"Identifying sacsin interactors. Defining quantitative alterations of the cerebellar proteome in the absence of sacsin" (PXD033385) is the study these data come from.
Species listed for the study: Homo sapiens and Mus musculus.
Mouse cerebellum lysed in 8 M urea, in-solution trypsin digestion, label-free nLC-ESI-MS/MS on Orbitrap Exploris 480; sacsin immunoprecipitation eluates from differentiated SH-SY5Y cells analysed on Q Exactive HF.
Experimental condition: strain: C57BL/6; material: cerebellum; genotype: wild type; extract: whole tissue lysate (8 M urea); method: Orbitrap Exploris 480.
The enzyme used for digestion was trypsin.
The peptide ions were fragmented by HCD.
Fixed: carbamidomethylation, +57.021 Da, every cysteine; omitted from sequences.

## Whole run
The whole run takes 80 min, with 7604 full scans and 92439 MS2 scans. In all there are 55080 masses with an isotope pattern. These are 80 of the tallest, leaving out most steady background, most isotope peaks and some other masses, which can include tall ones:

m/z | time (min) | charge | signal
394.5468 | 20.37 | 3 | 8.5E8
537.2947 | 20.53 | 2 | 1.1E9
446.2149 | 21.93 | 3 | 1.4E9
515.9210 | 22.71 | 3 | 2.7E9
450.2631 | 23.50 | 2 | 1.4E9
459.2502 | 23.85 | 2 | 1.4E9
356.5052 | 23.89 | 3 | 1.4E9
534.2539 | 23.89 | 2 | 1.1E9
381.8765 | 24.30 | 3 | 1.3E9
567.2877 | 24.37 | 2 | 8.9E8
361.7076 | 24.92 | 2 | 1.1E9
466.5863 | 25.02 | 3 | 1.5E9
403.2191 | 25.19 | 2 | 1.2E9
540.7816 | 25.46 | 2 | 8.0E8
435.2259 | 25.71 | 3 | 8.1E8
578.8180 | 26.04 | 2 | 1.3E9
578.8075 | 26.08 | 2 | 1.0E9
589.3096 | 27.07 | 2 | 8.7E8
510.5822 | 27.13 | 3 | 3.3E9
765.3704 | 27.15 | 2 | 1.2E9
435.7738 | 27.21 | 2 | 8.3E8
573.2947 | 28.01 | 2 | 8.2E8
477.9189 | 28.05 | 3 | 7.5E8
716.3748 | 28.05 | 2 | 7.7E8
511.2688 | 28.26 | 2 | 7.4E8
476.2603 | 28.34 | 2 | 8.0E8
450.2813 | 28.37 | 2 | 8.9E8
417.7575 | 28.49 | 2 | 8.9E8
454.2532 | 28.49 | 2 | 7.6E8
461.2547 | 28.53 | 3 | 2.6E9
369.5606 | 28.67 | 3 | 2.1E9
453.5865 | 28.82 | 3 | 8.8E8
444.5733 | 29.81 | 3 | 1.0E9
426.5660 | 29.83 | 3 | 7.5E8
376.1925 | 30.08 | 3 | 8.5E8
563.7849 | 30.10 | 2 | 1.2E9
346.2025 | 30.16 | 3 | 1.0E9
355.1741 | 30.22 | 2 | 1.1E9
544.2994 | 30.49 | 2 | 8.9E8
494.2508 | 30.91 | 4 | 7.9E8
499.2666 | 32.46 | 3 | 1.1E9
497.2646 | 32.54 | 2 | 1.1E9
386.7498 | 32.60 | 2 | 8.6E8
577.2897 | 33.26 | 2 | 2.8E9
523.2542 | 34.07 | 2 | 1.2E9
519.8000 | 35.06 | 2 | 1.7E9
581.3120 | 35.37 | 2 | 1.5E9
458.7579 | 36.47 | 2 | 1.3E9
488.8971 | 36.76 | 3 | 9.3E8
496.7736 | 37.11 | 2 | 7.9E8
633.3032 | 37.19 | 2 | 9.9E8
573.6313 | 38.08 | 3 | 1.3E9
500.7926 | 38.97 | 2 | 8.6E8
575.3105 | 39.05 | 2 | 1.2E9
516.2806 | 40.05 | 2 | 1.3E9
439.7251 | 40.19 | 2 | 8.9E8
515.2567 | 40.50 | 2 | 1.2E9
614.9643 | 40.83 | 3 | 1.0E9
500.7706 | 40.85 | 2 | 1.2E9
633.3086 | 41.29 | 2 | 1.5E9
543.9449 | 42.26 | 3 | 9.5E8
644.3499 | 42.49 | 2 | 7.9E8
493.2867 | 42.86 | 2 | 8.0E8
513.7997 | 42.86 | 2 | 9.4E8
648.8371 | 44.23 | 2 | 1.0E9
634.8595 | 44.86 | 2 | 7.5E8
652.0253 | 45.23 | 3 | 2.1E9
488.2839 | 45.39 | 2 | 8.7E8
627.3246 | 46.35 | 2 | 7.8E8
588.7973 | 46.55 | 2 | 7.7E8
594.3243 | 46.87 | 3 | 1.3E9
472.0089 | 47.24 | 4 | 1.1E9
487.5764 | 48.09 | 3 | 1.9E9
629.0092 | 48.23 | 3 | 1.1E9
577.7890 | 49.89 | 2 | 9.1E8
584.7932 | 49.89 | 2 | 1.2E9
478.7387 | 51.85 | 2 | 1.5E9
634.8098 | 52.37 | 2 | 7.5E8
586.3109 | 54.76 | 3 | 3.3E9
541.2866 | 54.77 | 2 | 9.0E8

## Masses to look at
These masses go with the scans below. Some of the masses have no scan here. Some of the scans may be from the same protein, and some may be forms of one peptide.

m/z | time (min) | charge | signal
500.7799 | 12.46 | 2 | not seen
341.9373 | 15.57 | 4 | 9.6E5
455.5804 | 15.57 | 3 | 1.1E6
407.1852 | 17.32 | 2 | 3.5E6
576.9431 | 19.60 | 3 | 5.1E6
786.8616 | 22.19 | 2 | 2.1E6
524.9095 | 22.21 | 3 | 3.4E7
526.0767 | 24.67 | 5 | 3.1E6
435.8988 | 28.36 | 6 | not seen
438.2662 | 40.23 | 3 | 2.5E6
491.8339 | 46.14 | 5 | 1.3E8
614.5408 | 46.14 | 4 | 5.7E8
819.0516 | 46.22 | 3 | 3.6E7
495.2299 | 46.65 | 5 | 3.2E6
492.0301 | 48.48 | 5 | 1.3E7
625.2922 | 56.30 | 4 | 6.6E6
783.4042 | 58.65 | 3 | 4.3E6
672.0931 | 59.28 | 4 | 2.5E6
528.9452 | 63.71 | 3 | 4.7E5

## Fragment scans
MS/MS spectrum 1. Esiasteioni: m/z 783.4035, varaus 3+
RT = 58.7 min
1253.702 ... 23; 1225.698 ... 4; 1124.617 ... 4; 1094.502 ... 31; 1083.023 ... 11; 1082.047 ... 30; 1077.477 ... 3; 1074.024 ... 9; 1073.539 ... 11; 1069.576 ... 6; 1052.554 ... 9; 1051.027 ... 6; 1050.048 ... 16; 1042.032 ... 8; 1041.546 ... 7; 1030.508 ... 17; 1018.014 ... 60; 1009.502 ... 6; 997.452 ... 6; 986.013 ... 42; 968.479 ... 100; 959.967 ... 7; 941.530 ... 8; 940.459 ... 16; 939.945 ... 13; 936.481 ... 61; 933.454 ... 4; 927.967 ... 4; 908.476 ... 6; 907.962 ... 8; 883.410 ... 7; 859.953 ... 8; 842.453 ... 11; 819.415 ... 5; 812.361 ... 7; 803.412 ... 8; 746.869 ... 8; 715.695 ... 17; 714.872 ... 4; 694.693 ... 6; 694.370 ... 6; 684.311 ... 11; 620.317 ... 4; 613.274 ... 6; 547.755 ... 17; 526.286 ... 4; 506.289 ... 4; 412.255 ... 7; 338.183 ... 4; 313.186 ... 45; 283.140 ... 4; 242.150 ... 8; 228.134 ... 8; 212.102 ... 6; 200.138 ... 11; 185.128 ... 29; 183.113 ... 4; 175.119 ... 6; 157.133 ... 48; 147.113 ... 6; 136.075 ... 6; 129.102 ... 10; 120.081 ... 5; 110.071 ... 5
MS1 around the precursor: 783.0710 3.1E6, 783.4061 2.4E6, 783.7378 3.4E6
Peptide: ALQVGCLLRLEPNAQAQM[Oxidation]YR isolated at M+1, near certain
Source protein: AP-2 complex subunit alpha-1 (Ap2a1, P17426)
Fragment annotation: immonium Y (136.075), a2 (157.133), y1 (175.119), b2 (185.128), QV-CO internal (200.138), PN internal (212.102), QV internal (228.134), LQ internal (242.150), PNA internal (283.140), b3 (313.186), y2 (338.183), b4 (412.255), b9^2 (506.289), y9^2 (547.755), y4 (613.274), y5-CH4SO (620.317), y5 (684.311), y12-CH4SO^2 (714.872), y12^2 (746.869), y13^2 (803.412), y7-CH4SO (819.415), y14^2 (859.953), y7 (883.410), y8-CH4SO (933.454), y16-CH4SO^2 (936.481), y16-NH3^2 (959.967), y16^2 (968.479), y17-CH4SO^2 (986.013), y8 (997.452), y17-NH3^2 (1009.502), y17^2 (1018.014), y9-CH4SO (1030.508), y18-CH4SO^2 (1050.048), y9-NH3 (1077.477), y18^2 (1082.047), y9 (1094.502), a11 (1225.698), b11 (1253.702)

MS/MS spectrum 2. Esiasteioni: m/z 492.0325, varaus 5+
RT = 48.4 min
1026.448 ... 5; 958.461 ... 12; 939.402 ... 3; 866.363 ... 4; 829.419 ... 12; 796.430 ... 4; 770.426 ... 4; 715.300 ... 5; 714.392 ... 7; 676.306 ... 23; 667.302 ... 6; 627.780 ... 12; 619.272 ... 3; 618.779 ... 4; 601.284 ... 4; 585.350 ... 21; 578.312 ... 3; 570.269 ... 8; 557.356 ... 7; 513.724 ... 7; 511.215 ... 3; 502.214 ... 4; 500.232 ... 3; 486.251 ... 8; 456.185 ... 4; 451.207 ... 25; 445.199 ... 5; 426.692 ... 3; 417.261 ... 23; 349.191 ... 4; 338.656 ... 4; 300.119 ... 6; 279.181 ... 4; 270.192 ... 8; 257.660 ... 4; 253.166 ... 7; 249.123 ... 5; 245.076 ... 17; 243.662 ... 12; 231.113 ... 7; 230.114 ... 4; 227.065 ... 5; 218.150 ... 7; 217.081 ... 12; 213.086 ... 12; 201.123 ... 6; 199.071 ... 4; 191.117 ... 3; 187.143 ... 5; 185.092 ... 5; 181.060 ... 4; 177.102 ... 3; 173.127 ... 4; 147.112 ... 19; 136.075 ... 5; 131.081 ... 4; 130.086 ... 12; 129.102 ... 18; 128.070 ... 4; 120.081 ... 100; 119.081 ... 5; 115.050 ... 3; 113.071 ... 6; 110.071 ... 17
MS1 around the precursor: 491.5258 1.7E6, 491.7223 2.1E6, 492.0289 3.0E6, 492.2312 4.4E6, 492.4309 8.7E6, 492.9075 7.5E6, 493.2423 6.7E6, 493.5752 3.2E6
Peptide: LRFPAEDEFPDLSSHNN[Deamidated]HMAK, likely; alternatively LRFPAEDEFPDLSSHN[Deamidated]NHMAK, long shot
The doubt is over which residue is modified.
Source protein: Creatine kinase B-type (Ckb, Q04447)
Fragment annotation (best match): immonium H (110.071), immonium F (120.081), y1-H2O (129.102), y1-NH3 (130.086), y1 (147.112), PD-CO internal (185.092), y2-NH3 (201.123), PD internal (213.086), ED-CO internal (217.081), y2 (218.150), ED-H2O internal (227.065), ED internal (245.076), b2-NH3 (253.166), b4^2 (257.660), b2 (270.192), y3 (349.191), b3 (417.261), y7^2 (426.692), y12^3 (451.207), y4 (486.251), y13^3 (500.232), y9^2 (513.724), a5 (557.356), y10^2 (570.269), b5 (585.350), y11-H2O^2 (618.779), y11-NH3^2 (619.272), y11^2 (627.780), y12-H2O^2 (667.302), y12^2 (676.306), b6 (714.392), b7 (829.419), y8 (939.402), b8 (958.461), y9 (1026.448)

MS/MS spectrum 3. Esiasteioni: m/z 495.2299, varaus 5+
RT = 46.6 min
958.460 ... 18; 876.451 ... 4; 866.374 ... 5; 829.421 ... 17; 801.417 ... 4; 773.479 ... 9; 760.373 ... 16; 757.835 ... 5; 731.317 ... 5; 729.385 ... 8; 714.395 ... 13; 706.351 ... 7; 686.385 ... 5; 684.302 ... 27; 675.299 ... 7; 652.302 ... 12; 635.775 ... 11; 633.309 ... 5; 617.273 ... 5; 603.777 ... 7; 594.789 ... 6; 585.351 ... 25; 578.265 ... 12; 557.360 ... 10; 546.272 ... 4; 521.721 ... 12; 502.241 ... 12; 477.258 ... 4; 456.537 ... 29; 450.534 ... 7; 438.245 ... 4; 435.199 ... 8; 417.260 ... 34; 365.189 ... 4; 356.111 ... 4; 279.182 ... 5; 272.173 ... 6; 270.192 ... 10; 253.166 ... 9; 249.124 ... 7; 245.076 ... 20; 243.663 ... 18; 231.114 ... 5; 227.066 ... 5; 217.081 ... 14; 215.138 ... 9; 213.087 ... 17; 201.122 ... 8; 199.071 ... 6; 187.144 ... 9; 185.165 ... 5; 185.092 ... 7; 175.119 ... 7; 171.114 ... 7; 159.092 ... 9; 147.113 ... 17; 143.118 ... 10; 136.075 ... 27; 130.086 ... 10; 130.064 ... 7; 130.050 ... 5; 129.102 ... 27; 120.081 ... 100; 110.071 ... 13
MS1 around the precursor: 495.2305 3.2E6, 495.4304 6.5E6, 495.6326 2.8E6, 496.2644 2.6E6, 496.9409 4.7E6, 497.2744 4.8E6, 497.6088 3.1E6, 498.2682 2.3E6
Peptide: LRFPAEDEFPDLSSHNN[Deamidated]HM[Oxidation]AK, likely; alternatively LRFPAEDEFPDLSSHN[Deamidated]NHM[Oxidation]AK, long shot; alternatively LRFPAEDEFPDLSSHNN[Deamidated]H[Oxidation]MAK, long shot
The doubt is over which residue is modified.
Source protein: Creatine kinase B-type (Ckb, Q04447)
Fragment annotation (best match): immonium H (110.071), immonium F (120.081), y1-H2O (129.102), y1-NH3 (130.086), y1 (147.113), PD-CO internal (185.092), y2-NH3 (201.122), PD internal (213.087), ED-CO internal (217.081), ED-H2O internal (227.066), ED internal (245.076), b2-NH3 (253.166), b2 (270.192), y3 (365.189), b3 (417.260), y4-CH4SO (438.245), y12^3 (456.537), y4 (502.241), y9^2 (521.721), a5 (557.360), y10^2 (578.265), b5 (585.351), y11-CH4SO^2 (603.777), y5 (617.273), y11^2 (635.775), y12-CH4SO^2 (652.302), y12-H2O^2 (675.299), y12^2 (684.302), b6 (714.395), y6 (731.317), y13^2 (757.835), b7 (829.421), b8 (958.460)

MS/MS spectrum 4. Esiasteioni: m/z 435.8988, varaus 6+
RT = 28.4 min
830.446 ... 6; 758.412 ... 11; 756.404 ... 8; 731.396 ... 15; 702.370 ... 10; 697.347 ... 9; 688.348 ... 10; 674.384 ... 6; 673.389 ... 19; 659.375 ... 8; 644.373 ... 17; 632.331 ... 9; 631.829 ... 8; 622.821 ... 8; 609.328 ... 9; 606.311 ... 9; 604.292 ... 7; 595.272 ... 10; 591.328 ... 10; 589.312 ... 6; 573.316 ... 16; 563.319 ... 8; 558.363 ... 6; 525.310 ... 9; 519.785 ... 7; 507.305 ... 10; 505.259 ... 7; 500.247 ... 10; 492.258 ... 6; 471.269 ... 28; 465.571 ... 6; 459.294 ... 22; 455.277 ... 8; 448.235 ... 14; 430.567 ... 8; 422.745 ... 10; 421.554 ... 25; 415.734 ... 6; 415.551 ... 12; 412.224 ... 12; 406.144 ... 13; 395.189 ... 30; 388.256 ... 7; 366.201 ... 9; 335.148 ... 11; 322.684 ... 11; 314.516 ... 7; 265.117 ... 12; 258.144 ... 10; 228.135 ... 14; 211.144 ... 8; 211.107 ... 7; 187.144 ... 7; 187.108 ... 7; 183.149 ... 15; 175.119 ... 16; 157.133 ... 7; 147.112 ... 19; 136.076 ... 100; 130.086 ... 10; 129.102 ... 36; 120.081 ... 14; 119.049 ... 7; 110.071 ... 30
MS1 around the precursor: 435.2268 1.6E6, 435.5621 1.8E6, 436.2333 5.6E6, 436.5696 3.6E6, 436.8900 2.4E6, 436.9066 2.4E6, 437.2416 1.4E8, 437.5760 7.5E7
Peptide: NRLPSVHPHHSMLYPLSHGFRK, very likely
Source protein: UDP-N-acetylglucosamine--peptide N-acetylglucosaminyltransferase 110 kDa subunit (Ogt, Q8CGY8)
Fragment annotation: immonium H (110.071), immonium F (120.081), y1-H2O (129.102), y1-NH3 (130.086), immonium Y (136.076), y1 (147.112), LP-CO internal (183.149), SV internal (187.108), LP internal (211.144), y8^3 (314.516), y5^2 (322.684), y6^2 (366.201), b11^3 (421.554), y7^2 (422.745), y8^2 (471.269), PLSHG internal (492.258), y4 (507.305), b9^2 (519.785), b11-H2O^2 (622.821), b11^2 (631.829), b11^2+i (632.331), y5 (644.373), b12-H2O^2 (688.348), b12^2 (697.347), y6 (731.396)

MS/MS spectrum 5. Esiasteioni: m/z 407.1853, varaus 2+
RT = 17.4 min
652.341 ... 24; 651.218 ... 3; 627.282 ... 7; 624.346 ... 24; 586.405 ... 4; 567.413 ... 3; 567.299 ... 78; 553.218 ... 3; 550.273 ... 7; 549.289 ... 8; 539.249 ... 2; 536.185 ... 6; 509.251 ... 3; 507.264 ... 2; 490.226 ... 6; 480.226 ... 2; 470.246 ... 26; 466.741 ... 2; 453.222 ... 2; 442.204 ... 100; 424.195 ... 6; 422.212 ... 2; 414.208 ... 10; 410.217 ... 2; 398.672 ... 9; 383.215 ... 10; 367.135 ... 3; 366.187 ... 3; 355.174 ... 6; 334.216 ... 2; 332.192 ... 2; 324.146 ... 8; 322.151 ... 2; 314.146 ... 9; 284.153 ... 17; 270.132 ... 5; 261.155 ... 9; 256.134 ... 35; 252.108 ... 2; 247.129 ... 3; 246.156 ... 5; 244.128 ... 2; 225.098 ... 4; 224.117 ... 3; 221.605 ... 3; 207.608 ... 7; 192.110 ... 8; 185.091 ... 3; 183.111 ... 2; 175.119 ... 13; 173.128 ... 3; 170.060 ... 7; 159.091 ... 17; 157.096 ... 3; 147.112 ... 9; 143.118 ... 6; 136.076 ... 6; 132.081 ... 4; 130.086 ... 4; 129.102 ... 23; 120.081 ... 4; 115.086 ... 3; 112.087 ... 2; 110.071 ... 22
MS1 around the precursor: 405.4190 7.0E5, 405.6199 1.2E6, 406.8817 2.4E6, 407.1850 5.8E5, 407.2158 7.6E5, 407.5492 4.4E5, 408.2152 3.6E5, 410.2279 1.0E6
Peptide: unidentified

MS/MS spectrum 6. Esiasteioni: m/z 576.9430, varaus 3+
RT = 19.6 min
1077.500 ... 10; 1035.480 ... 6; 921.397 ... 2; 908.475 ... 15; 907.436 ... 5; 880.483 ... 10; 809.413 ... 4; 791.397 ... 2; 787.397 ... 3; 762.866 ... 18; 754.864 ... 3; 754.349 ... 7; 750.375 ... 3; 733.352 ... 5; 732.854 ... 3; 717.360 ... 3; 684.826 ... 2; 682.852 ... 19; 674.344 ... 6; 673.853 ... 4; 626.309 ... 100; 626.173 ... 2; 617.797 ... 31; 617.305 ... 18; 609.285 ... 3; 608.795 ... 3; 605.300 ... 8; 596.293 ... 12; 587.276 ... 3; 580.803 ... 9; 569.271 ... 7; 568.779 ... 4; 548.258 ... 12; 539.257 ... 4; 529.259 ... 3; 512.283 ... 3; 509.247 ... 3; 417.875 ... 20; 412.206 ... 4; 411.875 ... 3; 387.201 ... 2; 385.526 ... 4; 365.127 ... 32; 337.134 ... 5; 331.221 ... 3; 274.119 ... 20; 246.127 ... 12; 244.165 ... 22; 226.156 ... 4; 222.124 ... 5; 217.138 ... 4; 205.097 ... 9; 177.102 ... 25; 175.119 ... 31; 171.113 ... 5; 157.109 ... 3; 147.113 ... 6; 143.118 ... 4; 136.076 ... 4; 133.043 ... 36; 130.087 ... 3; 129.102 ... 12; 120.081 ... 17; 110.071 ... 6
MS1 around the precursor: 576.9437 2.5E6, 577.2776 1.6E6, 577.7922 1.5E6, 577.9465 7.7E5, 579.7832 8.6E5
Peptide: GFCLPPHCSRGERR, very likely
Source protein: Creatine kinase B-type (Ckb, Q04447)
Fragment annotation: immonium H (110.071), immonium F (120.081), immonium C(cam) (133.043), y1-H2O (157.109), y1 (175.119), a2 (177.102), b2 (205.097), y3-NH3^2 (222.124), y2 (331.221), a3 (337.134), b3 (365.127), y8^2 (529.259), y9-H2O^2 (568.779), y9-NH3^2 (569.271), y10-H2O^2 (617.305), y10-NH3^2 (617.797), y10^2 (626.309), y11-NH3^2 (674.344), y11^2 (682.852), y12-NH3^2 (754.349), y12^2 (762.866)

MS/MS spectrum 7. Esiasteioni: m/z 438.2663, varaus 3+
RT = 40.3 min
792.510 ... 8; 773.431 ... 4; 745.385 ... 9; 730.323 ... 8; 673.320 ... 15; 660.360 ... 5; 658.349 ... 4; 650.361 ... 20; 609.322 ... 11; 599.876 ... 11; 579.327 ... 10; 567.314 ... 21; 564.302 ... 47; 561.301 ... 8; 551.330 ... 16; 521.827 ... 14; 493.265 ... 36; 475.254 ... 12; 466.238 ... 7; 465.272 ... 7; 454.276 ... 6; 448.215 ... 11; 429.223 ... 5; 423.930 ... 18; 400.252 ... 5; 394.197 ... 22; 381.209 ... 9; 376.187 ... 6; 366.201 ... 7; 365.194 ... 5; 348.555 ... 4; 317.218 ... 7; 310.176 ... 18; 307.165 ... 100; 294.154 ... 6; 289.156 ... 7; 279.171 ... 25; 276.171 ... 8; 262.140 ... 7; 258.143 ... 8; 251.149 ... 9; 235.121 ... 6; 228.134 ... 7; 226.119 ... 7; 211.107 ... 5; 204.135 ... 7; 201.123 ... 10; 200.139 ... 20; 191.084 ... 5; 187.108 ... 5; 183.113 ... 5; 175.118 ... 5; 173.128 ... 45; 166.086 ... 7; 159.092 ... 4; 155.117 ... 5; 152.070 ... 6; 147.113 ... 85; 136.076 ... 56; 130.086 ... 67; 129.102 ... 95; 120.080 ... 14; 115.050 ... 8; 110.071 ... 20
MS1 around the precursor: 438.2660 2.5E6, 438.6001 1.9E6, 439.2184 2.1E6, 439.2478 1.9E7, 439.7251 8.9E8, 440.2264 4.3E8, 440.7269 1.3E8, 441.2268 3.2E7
Peptide: [Carbamyl]-AGVHIKLPHLGK, likely
Source protein: Creatine kinase B-type (Ckb, Q04447), if the peptide is right
Fragment annotation: immonium H (110.071), b1 (115.050), y1-H2O (129.102), y1-NH3 (130.086), y1 (147.113), y2-NH3 (187.108), y2 (204.135), y5^2 (276.171), GVH internal (294.154), y3 (317.218), y11^3 (400.252), y4 (454.276), y9^2 (521.827), y5 (551.330), y11^2 (599.876), y7 (792.510)

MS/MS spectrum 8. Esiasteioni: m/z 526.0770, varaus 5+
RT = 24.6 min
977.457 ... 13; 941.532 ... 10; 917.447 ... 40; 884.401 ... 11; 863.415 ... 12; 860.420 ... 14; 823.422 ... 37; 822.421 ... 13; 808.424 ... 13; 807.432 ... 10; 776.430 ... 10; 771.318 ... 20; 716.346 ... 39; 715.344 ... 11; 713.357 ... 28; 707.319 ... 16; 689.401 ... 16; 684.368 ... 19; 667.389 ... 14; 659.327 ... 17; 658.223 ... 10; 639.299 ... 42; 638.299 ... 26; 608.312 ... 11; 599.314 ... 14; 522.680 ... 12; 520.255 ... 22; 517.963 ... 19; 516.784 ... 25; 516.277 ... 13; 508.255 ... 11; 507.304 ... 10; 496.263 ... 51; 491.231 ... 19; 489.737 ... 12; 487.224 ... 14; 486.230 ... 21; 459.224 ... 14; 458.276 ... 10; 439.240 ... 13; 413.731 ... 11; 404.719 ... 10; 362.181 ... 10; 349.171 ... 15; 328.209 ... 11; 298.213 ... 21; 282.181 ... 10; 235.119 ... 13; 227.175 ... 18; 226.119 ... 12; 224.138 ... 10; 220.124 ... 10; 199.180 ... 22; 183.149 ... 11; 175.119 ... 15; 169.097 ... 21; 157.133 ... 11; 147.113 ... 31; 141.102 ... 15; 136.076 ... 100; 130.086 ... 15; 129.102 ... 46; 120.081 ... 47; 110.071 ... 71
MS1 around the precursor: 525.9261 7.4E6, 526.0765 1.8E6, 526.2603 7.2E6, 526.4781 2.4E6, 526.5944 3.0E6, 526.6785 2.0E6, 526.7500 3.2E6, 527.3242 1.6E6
Peptide: NRLPSVHPHHSM[Oxidation]LYPLSHGFRK, very likely
Source protein: UDP-N-acetylglucosamine--peptide N-acetylglucosaminyltransferase 110 kDa subunit (Ogt, Q8CGY8)
Fragment annotation: immonium H (110.071), immonium F (120.081), y1-H2O (129.102), y1-NH3 (130.086), immonium Y (136.076), y1 (147.113), y4 (507.304), y15^3 (608.312), b6 (667.389), y8 (941.532)

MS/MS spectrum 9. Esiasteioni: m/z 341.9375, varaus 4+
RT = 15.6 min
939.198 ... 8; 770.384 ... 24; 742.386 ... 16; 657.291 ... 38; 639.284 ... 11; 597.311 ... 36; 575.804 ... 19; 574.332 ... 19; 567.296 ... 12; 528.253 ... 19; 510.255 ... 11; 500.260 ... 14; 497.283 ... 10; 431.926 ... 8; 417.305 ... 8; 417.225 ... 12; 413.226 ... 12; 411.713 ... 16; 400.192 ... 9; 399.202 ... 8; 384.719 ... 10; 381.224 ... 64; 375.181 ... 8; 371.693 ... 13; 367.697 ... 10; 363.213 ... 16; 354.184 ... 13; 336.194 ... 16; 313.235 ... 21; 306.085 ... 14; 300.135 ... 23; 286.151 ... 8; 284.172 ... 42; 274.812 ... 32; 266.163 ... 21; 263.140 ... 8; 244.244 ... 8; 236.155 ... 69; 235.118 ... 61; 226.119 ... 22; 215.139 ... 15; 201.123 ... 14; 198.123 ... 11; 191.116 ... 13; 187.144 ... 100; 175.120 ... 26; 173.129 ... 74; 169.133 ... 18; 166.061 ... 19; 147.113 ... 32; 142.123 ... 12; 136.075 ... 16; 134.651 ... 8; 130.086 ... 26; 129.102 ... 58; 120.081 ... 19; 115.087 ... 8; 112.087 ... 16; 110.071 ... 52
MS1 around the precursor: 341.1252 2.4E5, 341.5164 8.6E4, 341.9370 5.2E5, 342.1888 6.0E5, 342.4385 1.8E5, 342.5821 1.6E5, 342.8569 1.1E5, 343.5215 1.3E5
Peptide: TIERNQEIPHK, near certain
Source protein: Serine/threonine-protein phosphatase 6 catalytic subunit (Ppp6c, Q9CQR6)
Fragment annotation: immonium H (110.071), immonium R-NH3 (112.087), y1-H2O (129.102), y1-NH3 (130.086), y1 (147.113), a2 (187.144), y3^2 (191.116), b2 (215.139), y2-H2O (266.163), y2 (284.172), y3-H2O (363.213), y6-NH3^2 (367.697), b6^2 (371.693), y3 (381.224), ERN internal (400.192), ERNQ internal (528.253), y9^2 (575.804), b6 (742.386)

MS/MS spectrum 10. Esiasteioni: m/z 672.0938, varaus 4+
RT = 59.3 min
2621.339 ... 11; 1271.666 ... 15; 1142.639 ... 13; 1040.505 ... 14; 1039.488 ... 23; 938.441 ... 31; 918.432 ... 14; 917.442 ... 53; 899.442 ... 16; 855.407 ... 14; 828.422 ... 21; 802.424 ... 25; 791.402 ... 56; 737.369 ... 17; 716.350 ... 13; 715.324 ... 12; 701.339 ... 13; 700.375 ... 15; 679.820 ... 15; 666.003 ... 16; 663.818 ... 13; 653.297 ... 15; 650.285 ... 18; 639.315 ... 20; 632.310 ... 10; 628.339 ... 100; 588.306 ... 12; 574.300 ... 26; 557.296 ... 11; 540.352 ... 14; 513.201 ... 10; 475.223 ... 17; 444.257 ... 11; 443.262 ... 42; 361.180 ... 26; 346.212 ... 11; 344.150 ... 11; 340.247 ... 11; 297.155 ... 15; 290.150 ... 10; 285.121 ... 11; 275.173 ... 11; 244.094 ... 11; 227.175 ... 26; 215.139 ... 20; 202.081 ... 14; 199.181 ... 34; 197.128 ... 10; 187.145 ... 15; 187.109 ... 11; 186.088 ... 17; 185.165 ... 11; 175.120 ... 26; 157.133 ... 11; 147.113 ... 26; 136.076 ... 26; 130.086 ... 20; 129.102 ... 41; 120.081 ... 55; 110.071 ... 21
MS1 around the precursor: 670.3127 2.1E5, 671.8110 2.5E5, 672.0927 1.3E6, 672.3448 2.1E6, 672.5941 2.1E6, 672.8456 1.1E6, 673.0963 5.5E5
Peptide: LLIEM[Oxidation]EQRLEQGQAIDDLMPAQK, near certain
Source protein: Creatine kinase B-type (Ckb, Q04447)
Fragment annotation: y1-H2O (129.102), y1-NH3 (130.086), y1 (147.113), a2 (199.181), b2 (227.175), y2 (275.173), PAQ internal (297.155), y3 (346.212), y4 (443.262), y5 (574.300), b11^2 (700.375), y7 (802.424), b14^2 (828.422), y8-H2O (899.442), y8 (917.442), b9 (1142.639), b10 (1271.666)

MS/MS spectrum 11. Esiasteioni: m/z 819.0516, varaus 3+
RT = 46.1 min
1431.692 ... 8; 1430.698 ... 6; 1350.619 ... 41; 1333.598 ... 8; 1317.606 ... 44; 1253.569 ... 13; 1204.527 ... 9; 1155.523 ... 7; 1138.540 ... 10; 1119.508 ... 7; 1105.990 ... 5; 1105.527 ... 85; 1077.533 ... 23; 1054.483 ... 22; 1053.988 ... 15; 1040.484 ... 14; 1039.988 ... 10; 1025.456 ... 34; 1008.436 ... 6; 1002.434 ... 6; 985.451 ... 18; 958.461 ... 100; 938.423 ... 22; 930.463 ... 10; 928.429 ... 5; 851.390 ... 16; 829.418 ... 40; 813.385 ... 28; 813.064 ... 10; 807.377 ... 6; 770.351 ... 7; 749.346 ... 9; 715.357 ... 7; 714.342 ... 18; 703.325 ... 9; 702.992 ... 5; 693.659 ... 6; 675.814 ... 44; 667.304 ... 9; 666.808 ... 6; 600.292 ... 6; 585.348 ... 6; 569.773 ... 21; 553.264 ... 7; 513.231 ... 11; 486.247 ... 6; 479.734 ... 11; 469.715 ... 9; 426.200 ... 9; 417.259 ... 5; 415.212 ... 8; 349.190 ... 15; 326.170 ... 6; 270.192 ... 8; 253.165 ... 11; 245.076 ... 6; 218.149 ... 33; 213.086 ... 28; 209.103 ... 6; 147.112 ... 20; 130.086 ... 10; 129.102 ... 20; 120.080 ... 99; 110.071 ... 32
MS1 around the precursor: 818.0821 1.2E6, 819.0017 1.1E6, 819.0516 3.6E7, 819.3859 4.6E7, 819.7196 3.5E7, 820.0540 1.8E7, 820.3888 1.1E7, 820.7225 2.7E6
Peptide: LRFPAEDEFPDLSSHNNHMAK, near certain
Source protein: Creatine kinase B-type (Ckb, Q04447)
Fragment annotation: immonium H (110.071), immonium F (120.080), y1-H2O (129.102), y1-NH3 (130.086), y1 (147.112), PD internal (213.086), y2 (218.149), ED internal (245.076), b2-NH3 (253.165), b2 (270.192), PDL internal (326.170), y3 (349.190), b7^2 (415.212), b3 (417.259), y7^2 (426.200), y8^2 (469.715), b8^2 (479.734), y4 (486.247), y9^2 (513.231), b9^2 (553.264), y10^2 (569.773), b5 (585.348), y5 (600.292), y12-H2O^2 (666.808), y12-NH3^2 (667.304), y12^2 (675.814), y13^2 (749.346), b7 (829.418), y7 (851.390), b16^2 (928.429), a8 (930.463), y8 (938.423), b8 (958.461), b17^2 (985.451), y9-NH3 (1008.436), y9 (1025.456), b18^2 (1053.988), b18^2+i (1054.483), a9 (1077.533), b9 (1105.527), b19^2 (1119.508), y10 (1138.540), y11 (1253.569), b11 (1317.606), y12-NH3 (1333.598), y12 (1350.619), b12 (1430.698), b12+i (1431.692)

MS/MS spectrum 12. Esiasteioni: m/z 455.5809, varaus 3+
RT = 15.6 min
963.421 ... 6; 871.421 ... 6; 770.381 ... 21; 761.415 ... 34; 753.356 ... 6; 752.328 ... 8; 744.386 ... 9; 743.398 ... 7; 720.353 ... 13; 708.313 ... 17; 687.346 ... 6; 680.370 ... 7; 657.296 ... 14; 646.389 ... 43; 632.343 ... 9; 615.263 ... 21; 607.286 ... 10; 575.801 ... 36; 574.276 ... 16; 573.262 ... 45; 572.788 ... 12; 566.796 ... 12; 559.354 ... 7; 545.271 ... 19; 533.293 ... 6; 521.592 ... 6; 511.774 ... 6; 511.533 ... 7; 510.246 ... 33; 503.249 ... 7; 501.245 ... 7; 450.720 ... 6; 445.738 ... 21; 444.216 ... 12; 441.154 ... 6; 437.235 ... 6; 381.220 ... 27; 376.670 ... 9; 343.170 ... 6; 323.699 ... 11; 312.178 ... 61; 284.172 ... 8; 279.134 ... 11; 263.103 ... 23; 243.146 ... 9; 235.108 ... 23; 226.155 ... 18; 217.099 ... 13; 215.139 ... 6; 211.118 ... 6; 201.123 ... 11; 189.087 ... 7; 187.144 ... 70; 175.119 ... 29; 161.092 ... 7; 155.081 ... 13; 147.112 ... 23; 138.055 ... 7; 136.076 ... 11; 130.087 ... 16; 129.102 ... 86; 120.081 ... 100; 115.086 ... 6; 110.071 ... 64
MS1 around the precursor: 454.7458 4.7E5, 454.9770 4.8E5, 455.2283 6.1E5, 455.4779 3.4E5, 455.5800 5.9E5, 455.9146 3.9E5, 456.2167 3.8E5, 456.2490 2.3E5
The same neutral mass as scan 9, in a different charge state and at about the same time. Shared peaks include scan 9's b2, y1, y2, y3 and y9^2.
Peptide: TIERNQEIPHK, near certain
Source protein: Serine/threonine-protein phosphatase 6 catalytic subunit (Ppp6c, Q9CQR6)
Fragment annotation: immonium H (110.071), y1-H2O (129.102), y1-NH3 (130.087), y1 (147.112), a2 (187.144), b2 (215.139), y2 (284.172), y5^2 (312.178), y3 (381.220), y9-H2O^2 (566.796), y9^2 (575.801), y10^2 (632.343), b7 (871.421)
Probable co-eluting peptide: ARDTEPKPGLHGMDHR/4 at m/z 454.98, with y1 (175.119), b3 (343.170), b4 (444.216), b5 (573.262), y5 (615.263), y6 (752.328)

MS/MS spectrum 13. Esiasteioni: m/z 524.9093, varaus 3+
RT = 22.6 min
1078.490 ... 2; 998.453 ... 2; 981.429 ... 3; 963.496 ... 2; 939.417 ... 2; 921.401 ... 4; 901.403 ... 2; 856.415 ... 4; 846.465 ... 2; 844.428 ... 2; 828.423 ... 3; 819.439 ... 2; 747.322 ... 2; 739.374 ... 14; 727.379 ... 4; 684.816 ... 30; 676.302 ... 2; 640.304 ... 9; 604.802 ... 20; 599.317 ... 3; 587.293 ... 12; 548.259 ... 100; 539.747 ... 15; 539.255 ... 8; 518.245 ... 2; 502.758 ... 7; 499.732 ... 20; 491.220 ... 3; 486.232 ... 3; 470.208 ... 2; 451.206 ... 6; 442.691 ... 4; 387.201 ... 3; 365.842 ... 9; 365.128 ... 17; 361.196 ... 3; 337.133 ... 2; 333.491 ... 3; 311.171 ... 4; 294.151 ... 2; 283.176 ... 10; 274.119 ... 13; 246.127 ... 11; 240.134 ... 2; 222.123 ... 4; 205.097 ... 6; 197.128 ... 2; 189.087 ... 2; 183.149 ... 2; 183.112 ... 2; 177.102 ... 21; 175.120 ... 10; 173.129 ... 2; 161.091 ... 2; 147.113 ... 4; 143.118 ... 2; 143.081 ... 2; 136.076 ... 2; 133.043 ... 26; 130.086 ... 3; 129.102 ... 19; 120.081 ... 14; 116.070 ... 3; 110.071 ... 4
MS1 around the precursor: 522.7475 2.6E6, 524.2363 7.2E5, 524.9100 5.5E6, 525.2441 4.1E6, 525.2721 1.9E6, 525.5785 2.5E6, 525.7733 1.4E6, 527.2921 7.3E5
Relative to scan 6, the neutral mass is about 156.10 Da lighter. The peaks in common include that scan's b2, b3 and y1. Moved by the same mass, divided by the ion's charge: that scan's y8^2 to 451.206 (y7^2 here), y10^2 to 548.259 (y9^2 here), y11^2 to 604.802 (y10^2 here), y12^2 to 684.816 (y11^2 here).
Peptide: GFCLPPHCSRGER, near certain
Source protein: Creatine kinase B-type (Ckb, Q04447)
Fragment annotation: immonium H (110.071), immonium F (120.081), immonium C(cam) (133.043), y1 (175.120), a2 (177.102), b2 (205.097), y5-NH3^2 (294.151), a3 (337.133), b3 (365.128), y7-NH3^2 (442.691), y7^2 (451.206), y8-NH3^2 (491.220), y8^2 (499.732), FCLP internal (518.245), y9-H2O^2 (539.255), y9-NH3^2 (539.747), y9^2 (548.259), y5-NH3 (587.293), y10^2 (604.802), y11-NH3^2 (676.302), y11^2 (684.816), y6-NH3 (747.322), y7 (901.403), y8-NH3 (981.429), y8 (998.453), y9-NH3 (1078.490)

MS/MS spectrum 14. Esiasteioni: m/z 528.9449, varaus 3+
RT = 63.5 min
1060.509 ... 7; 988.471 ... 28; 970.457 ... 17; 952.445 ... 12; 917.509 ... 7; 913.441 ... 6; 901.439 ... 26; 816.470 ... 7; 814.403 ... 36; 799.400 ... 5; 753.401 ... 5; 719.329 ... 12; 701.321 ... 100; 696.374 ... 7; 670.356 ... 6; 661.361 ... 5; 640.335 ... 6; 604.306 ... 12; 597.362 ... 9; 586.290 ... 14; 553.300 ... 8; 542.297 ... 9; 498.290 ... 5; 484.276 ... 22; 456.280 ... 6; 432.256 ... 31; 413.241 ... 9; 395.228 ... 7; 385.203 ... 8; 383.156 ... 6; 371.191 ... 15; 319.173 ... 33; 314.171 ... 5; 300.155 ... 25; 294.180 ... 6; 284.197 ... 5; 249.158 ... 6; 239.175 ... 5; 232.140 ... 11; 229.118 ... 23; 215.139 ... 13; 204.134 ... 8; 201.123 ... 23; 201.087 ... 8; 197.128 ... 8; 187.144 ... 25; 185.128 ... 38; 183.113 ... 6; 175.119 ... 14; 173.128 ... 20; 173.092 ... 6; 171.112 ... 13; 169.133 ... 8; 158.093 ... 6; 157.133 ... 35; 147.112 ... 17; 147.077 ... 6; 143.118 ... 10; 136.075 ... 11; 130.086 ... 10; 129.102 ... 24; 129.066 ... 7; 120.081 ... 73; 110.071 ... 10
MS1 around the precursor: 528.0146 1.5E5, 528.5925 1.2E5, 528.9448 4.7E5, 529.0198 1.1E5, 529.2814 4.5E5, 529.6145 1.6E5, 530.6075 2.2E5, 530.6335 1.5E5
Peptide: LAVEALSSLDGD[Dehydrated]LSGR, toss-up; alternatively LAVEALSSLD[Dehydrated]GDLSGR, long shot
The doubt is over which residue is modified.
Source protein: Creatine kinase B-type (Ckb, Q04447)
Fragment annotation (best match): AV-CO internal (143.118), a2 (157.133), y1-NH3 (158.093), AV internal (171.112), EA-CO internal (173.092), LS-CO internal (173.128), y1 (175.119), LS-H2O internal (183.113), b2 (185.128), EA internal (201.087), LS internal (201.123), VE internal (229.118), y2 (232.140), b3 (284.197), AVE internal (300.155), EAL internal (314.171), y3 (319.173), AVEA internal (371.191), LDGD[Dehydrated] internal (383.156), b4-H2O (395.228), b4 (413.241), y4 (432.256), a5 (456.280), b5 (484.276), y6 (586.290), b6 (597.362), y7 (701.321), y8 (814.403), y9 (901.439), y10-H2O (970.457), y10 (988.471)

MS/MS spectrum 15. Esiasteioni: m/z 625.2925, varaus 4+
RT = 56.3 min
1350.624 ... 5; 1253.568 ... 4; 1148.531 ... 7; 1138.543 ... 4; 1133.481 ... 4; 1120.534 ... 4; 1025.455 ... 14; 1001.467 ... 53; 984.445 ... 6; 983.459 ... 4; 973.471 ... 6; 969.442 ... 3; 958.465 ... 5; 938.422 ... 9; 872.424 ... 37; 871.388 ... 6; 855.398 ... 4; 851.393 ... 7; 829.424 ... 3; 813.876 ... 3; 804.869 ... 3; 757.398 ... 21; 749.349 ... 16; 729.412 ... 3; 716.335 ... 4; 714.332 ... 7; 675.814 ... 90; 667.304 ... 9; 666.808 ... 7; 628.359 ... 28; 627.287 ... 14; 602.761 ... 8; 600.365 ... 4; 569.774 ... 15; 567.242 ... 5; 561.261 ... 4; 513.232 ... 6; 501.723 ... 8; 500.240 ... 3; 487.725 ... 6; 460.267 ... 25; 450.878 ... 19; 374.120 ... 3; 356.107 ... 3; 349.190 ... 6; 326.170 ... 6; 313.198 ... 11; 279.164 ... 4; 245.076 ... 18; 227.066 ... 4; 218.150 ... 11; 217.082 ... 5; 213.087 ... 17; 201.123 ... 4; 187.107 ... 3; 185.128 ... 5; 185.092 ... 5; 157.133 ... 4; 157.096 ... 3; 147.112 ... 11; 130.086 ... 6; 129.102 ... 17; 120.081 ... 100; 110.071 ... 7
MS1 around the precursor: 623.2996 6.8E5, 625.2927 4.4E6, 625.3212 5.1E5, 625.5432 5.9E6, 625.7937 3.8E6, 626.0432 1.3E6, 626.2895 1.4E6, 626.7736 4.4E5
Against scan 11, this peptide measures about 43.01 Da heavier. The peaks in common include scan 11's y9, y9^2, y10, y10^2, y11, y12, y12^2 and y13^2. Shifted by that mass: scan 11's b2 to 313.198, b3 to 460.267, b5 to 628.359, b7 to 872.424, b8 to 1001.467.
Peptide: [Carbamyl]-LRFPAEDEFPDLSSHNNHMAK, very likely
Source protein: Creatine kinase B-type (Ckb, Q04447)
Fragment annotation: immonium H (110.071), immonium F (120.081), a1 (129.102), y1-NH3 (130.086), y1 (147.112), b1 (157.096), PD-CO internal (185.092), y2-NH3 (201.123), PD internal (213.087), ED-CO internal (217.082), y2 (218.150), ED-H2O internal (227.066), ED internal (245.076), b4^2 (279.164), b2 (313.198), PDL internal (326.170), y3 (349.190), EDE-H2O internal (356.107), EDE internal (374.120), y12^3 (450.878), b3 (460.267), y9^2 (513.232), y10-NH3^2 (561.261), y10^2 (569.774), a5 (600.365), y11^2 (627.287), b5 (628.359), y12-H2O^2 (666.808), y12-NH3^2 (667.304), y12^2 (675.814), y6 (714.332), y13^2 (749.349), b6 (757.398), y14-H2O^2 (804.869), y14^2 (813.876), y7 (851.393), b7-NH3 (855.398), y15^2 (871.388), b7 (872.424), y8 (938.422), a8 (973.471), b8-H2O (983.459), b8-NH3 (984.445), b8 (1001.467), y9 (1025.455), y10-H2O (1120.534), y10 (1138.543), b9 (1148.531), y11 (1253.568), y12 (1350.624)

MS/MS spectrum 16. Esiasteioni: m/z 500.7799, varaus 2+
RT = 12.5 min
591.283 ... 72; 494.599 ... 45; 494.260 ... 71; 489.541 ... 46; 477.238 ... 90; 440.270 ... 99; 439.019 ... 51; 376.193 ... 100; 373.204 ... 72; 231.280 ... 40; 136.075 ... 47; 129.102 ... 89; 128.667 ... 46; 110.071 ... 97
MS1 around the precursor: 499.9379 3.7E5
Peptide: KAQVPSTGGR, toss-up
Source protein: Ubiquitin carboxyl-terminal hydrolase 20 (Usp20, Q8C6M1), if the peptide is right
Fragment annotation: y5 (477.238)

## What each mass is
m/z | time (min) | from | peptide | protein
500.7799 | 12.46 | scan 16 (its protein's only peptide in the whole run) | KAQVPSTGGR (uncertain) | Usp20, if the peptide is right (rests on one peptide)
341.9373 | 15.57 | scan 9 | TIERNQEIPHK | Ppp6c
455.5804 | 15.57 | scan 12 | TIERNQEIPHK | Ppp6c
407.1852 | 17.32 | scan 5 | unlabelled | -
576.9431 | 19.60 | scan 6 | GFCLPPHCSRGERR | Ckb
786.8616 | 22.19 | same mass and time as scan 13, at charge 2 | GFCLPPHCSRGER | Ckb
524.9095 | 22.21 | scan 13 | GFCLPPHCSRGER | Ckb
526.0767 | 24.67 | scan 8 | NRLPSVHPHHSM[Oxidation]LYPLSHGFRK | Ogt
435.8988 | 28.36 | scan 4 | NRLPSVHPHHSMLYPLSHGFRK | Ogt
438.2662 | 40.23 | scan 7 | [Carbamyl]-AGVHIKLPHLGK (uncertain) | Ckb, if the peptide is right
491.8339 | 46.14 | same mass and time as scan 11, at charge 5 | LRFPAEDEFPDLSSHNNHMAK | Ckb
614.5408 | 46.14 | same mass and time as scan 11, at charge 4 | LRFPAEDEFPDLSSHNNHMAK | Ckb
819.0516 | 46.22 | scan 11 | LRFPAEDEFPDLSSHNNHMAK | Ckb
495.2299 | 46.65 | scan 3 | LRFPAEDEFPDLSSHNN[Deamidated]HM[Oxidation]AK (site uncertain) | Ckb
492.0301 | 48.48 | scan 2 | LRFPAEDEFPDLSSHNN[Deamidated]HMAK (site uncertain) | Ckb
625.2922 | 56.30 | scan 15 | [Carbamyl]-LRFPAEDEFPDLSSHNNHMAK | Ckb
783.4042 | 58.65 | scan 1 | ALQVGCLLRLEPNAQAQM[Oxidation]YR isolated at M+1 | Ap2a1
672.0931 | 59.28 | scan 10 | LLIEM[Oxidation]EQRLEQGQAIDDLMPAQK | Ckb
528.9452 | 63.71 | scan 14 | LAVEALSSLDGD[Dehydrated]LSGR (site uncertain) | Ckb

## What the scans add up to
- Scans 2, 3, 6, 10, 11, 13, 14 and 15: 5 peptides of Creatine kinase B-type (Ckb, Q04447). These scans cover residues 12-32, 139-152, 157-172 and 359-381 of its 381 residues. Scan 7 may belong here too.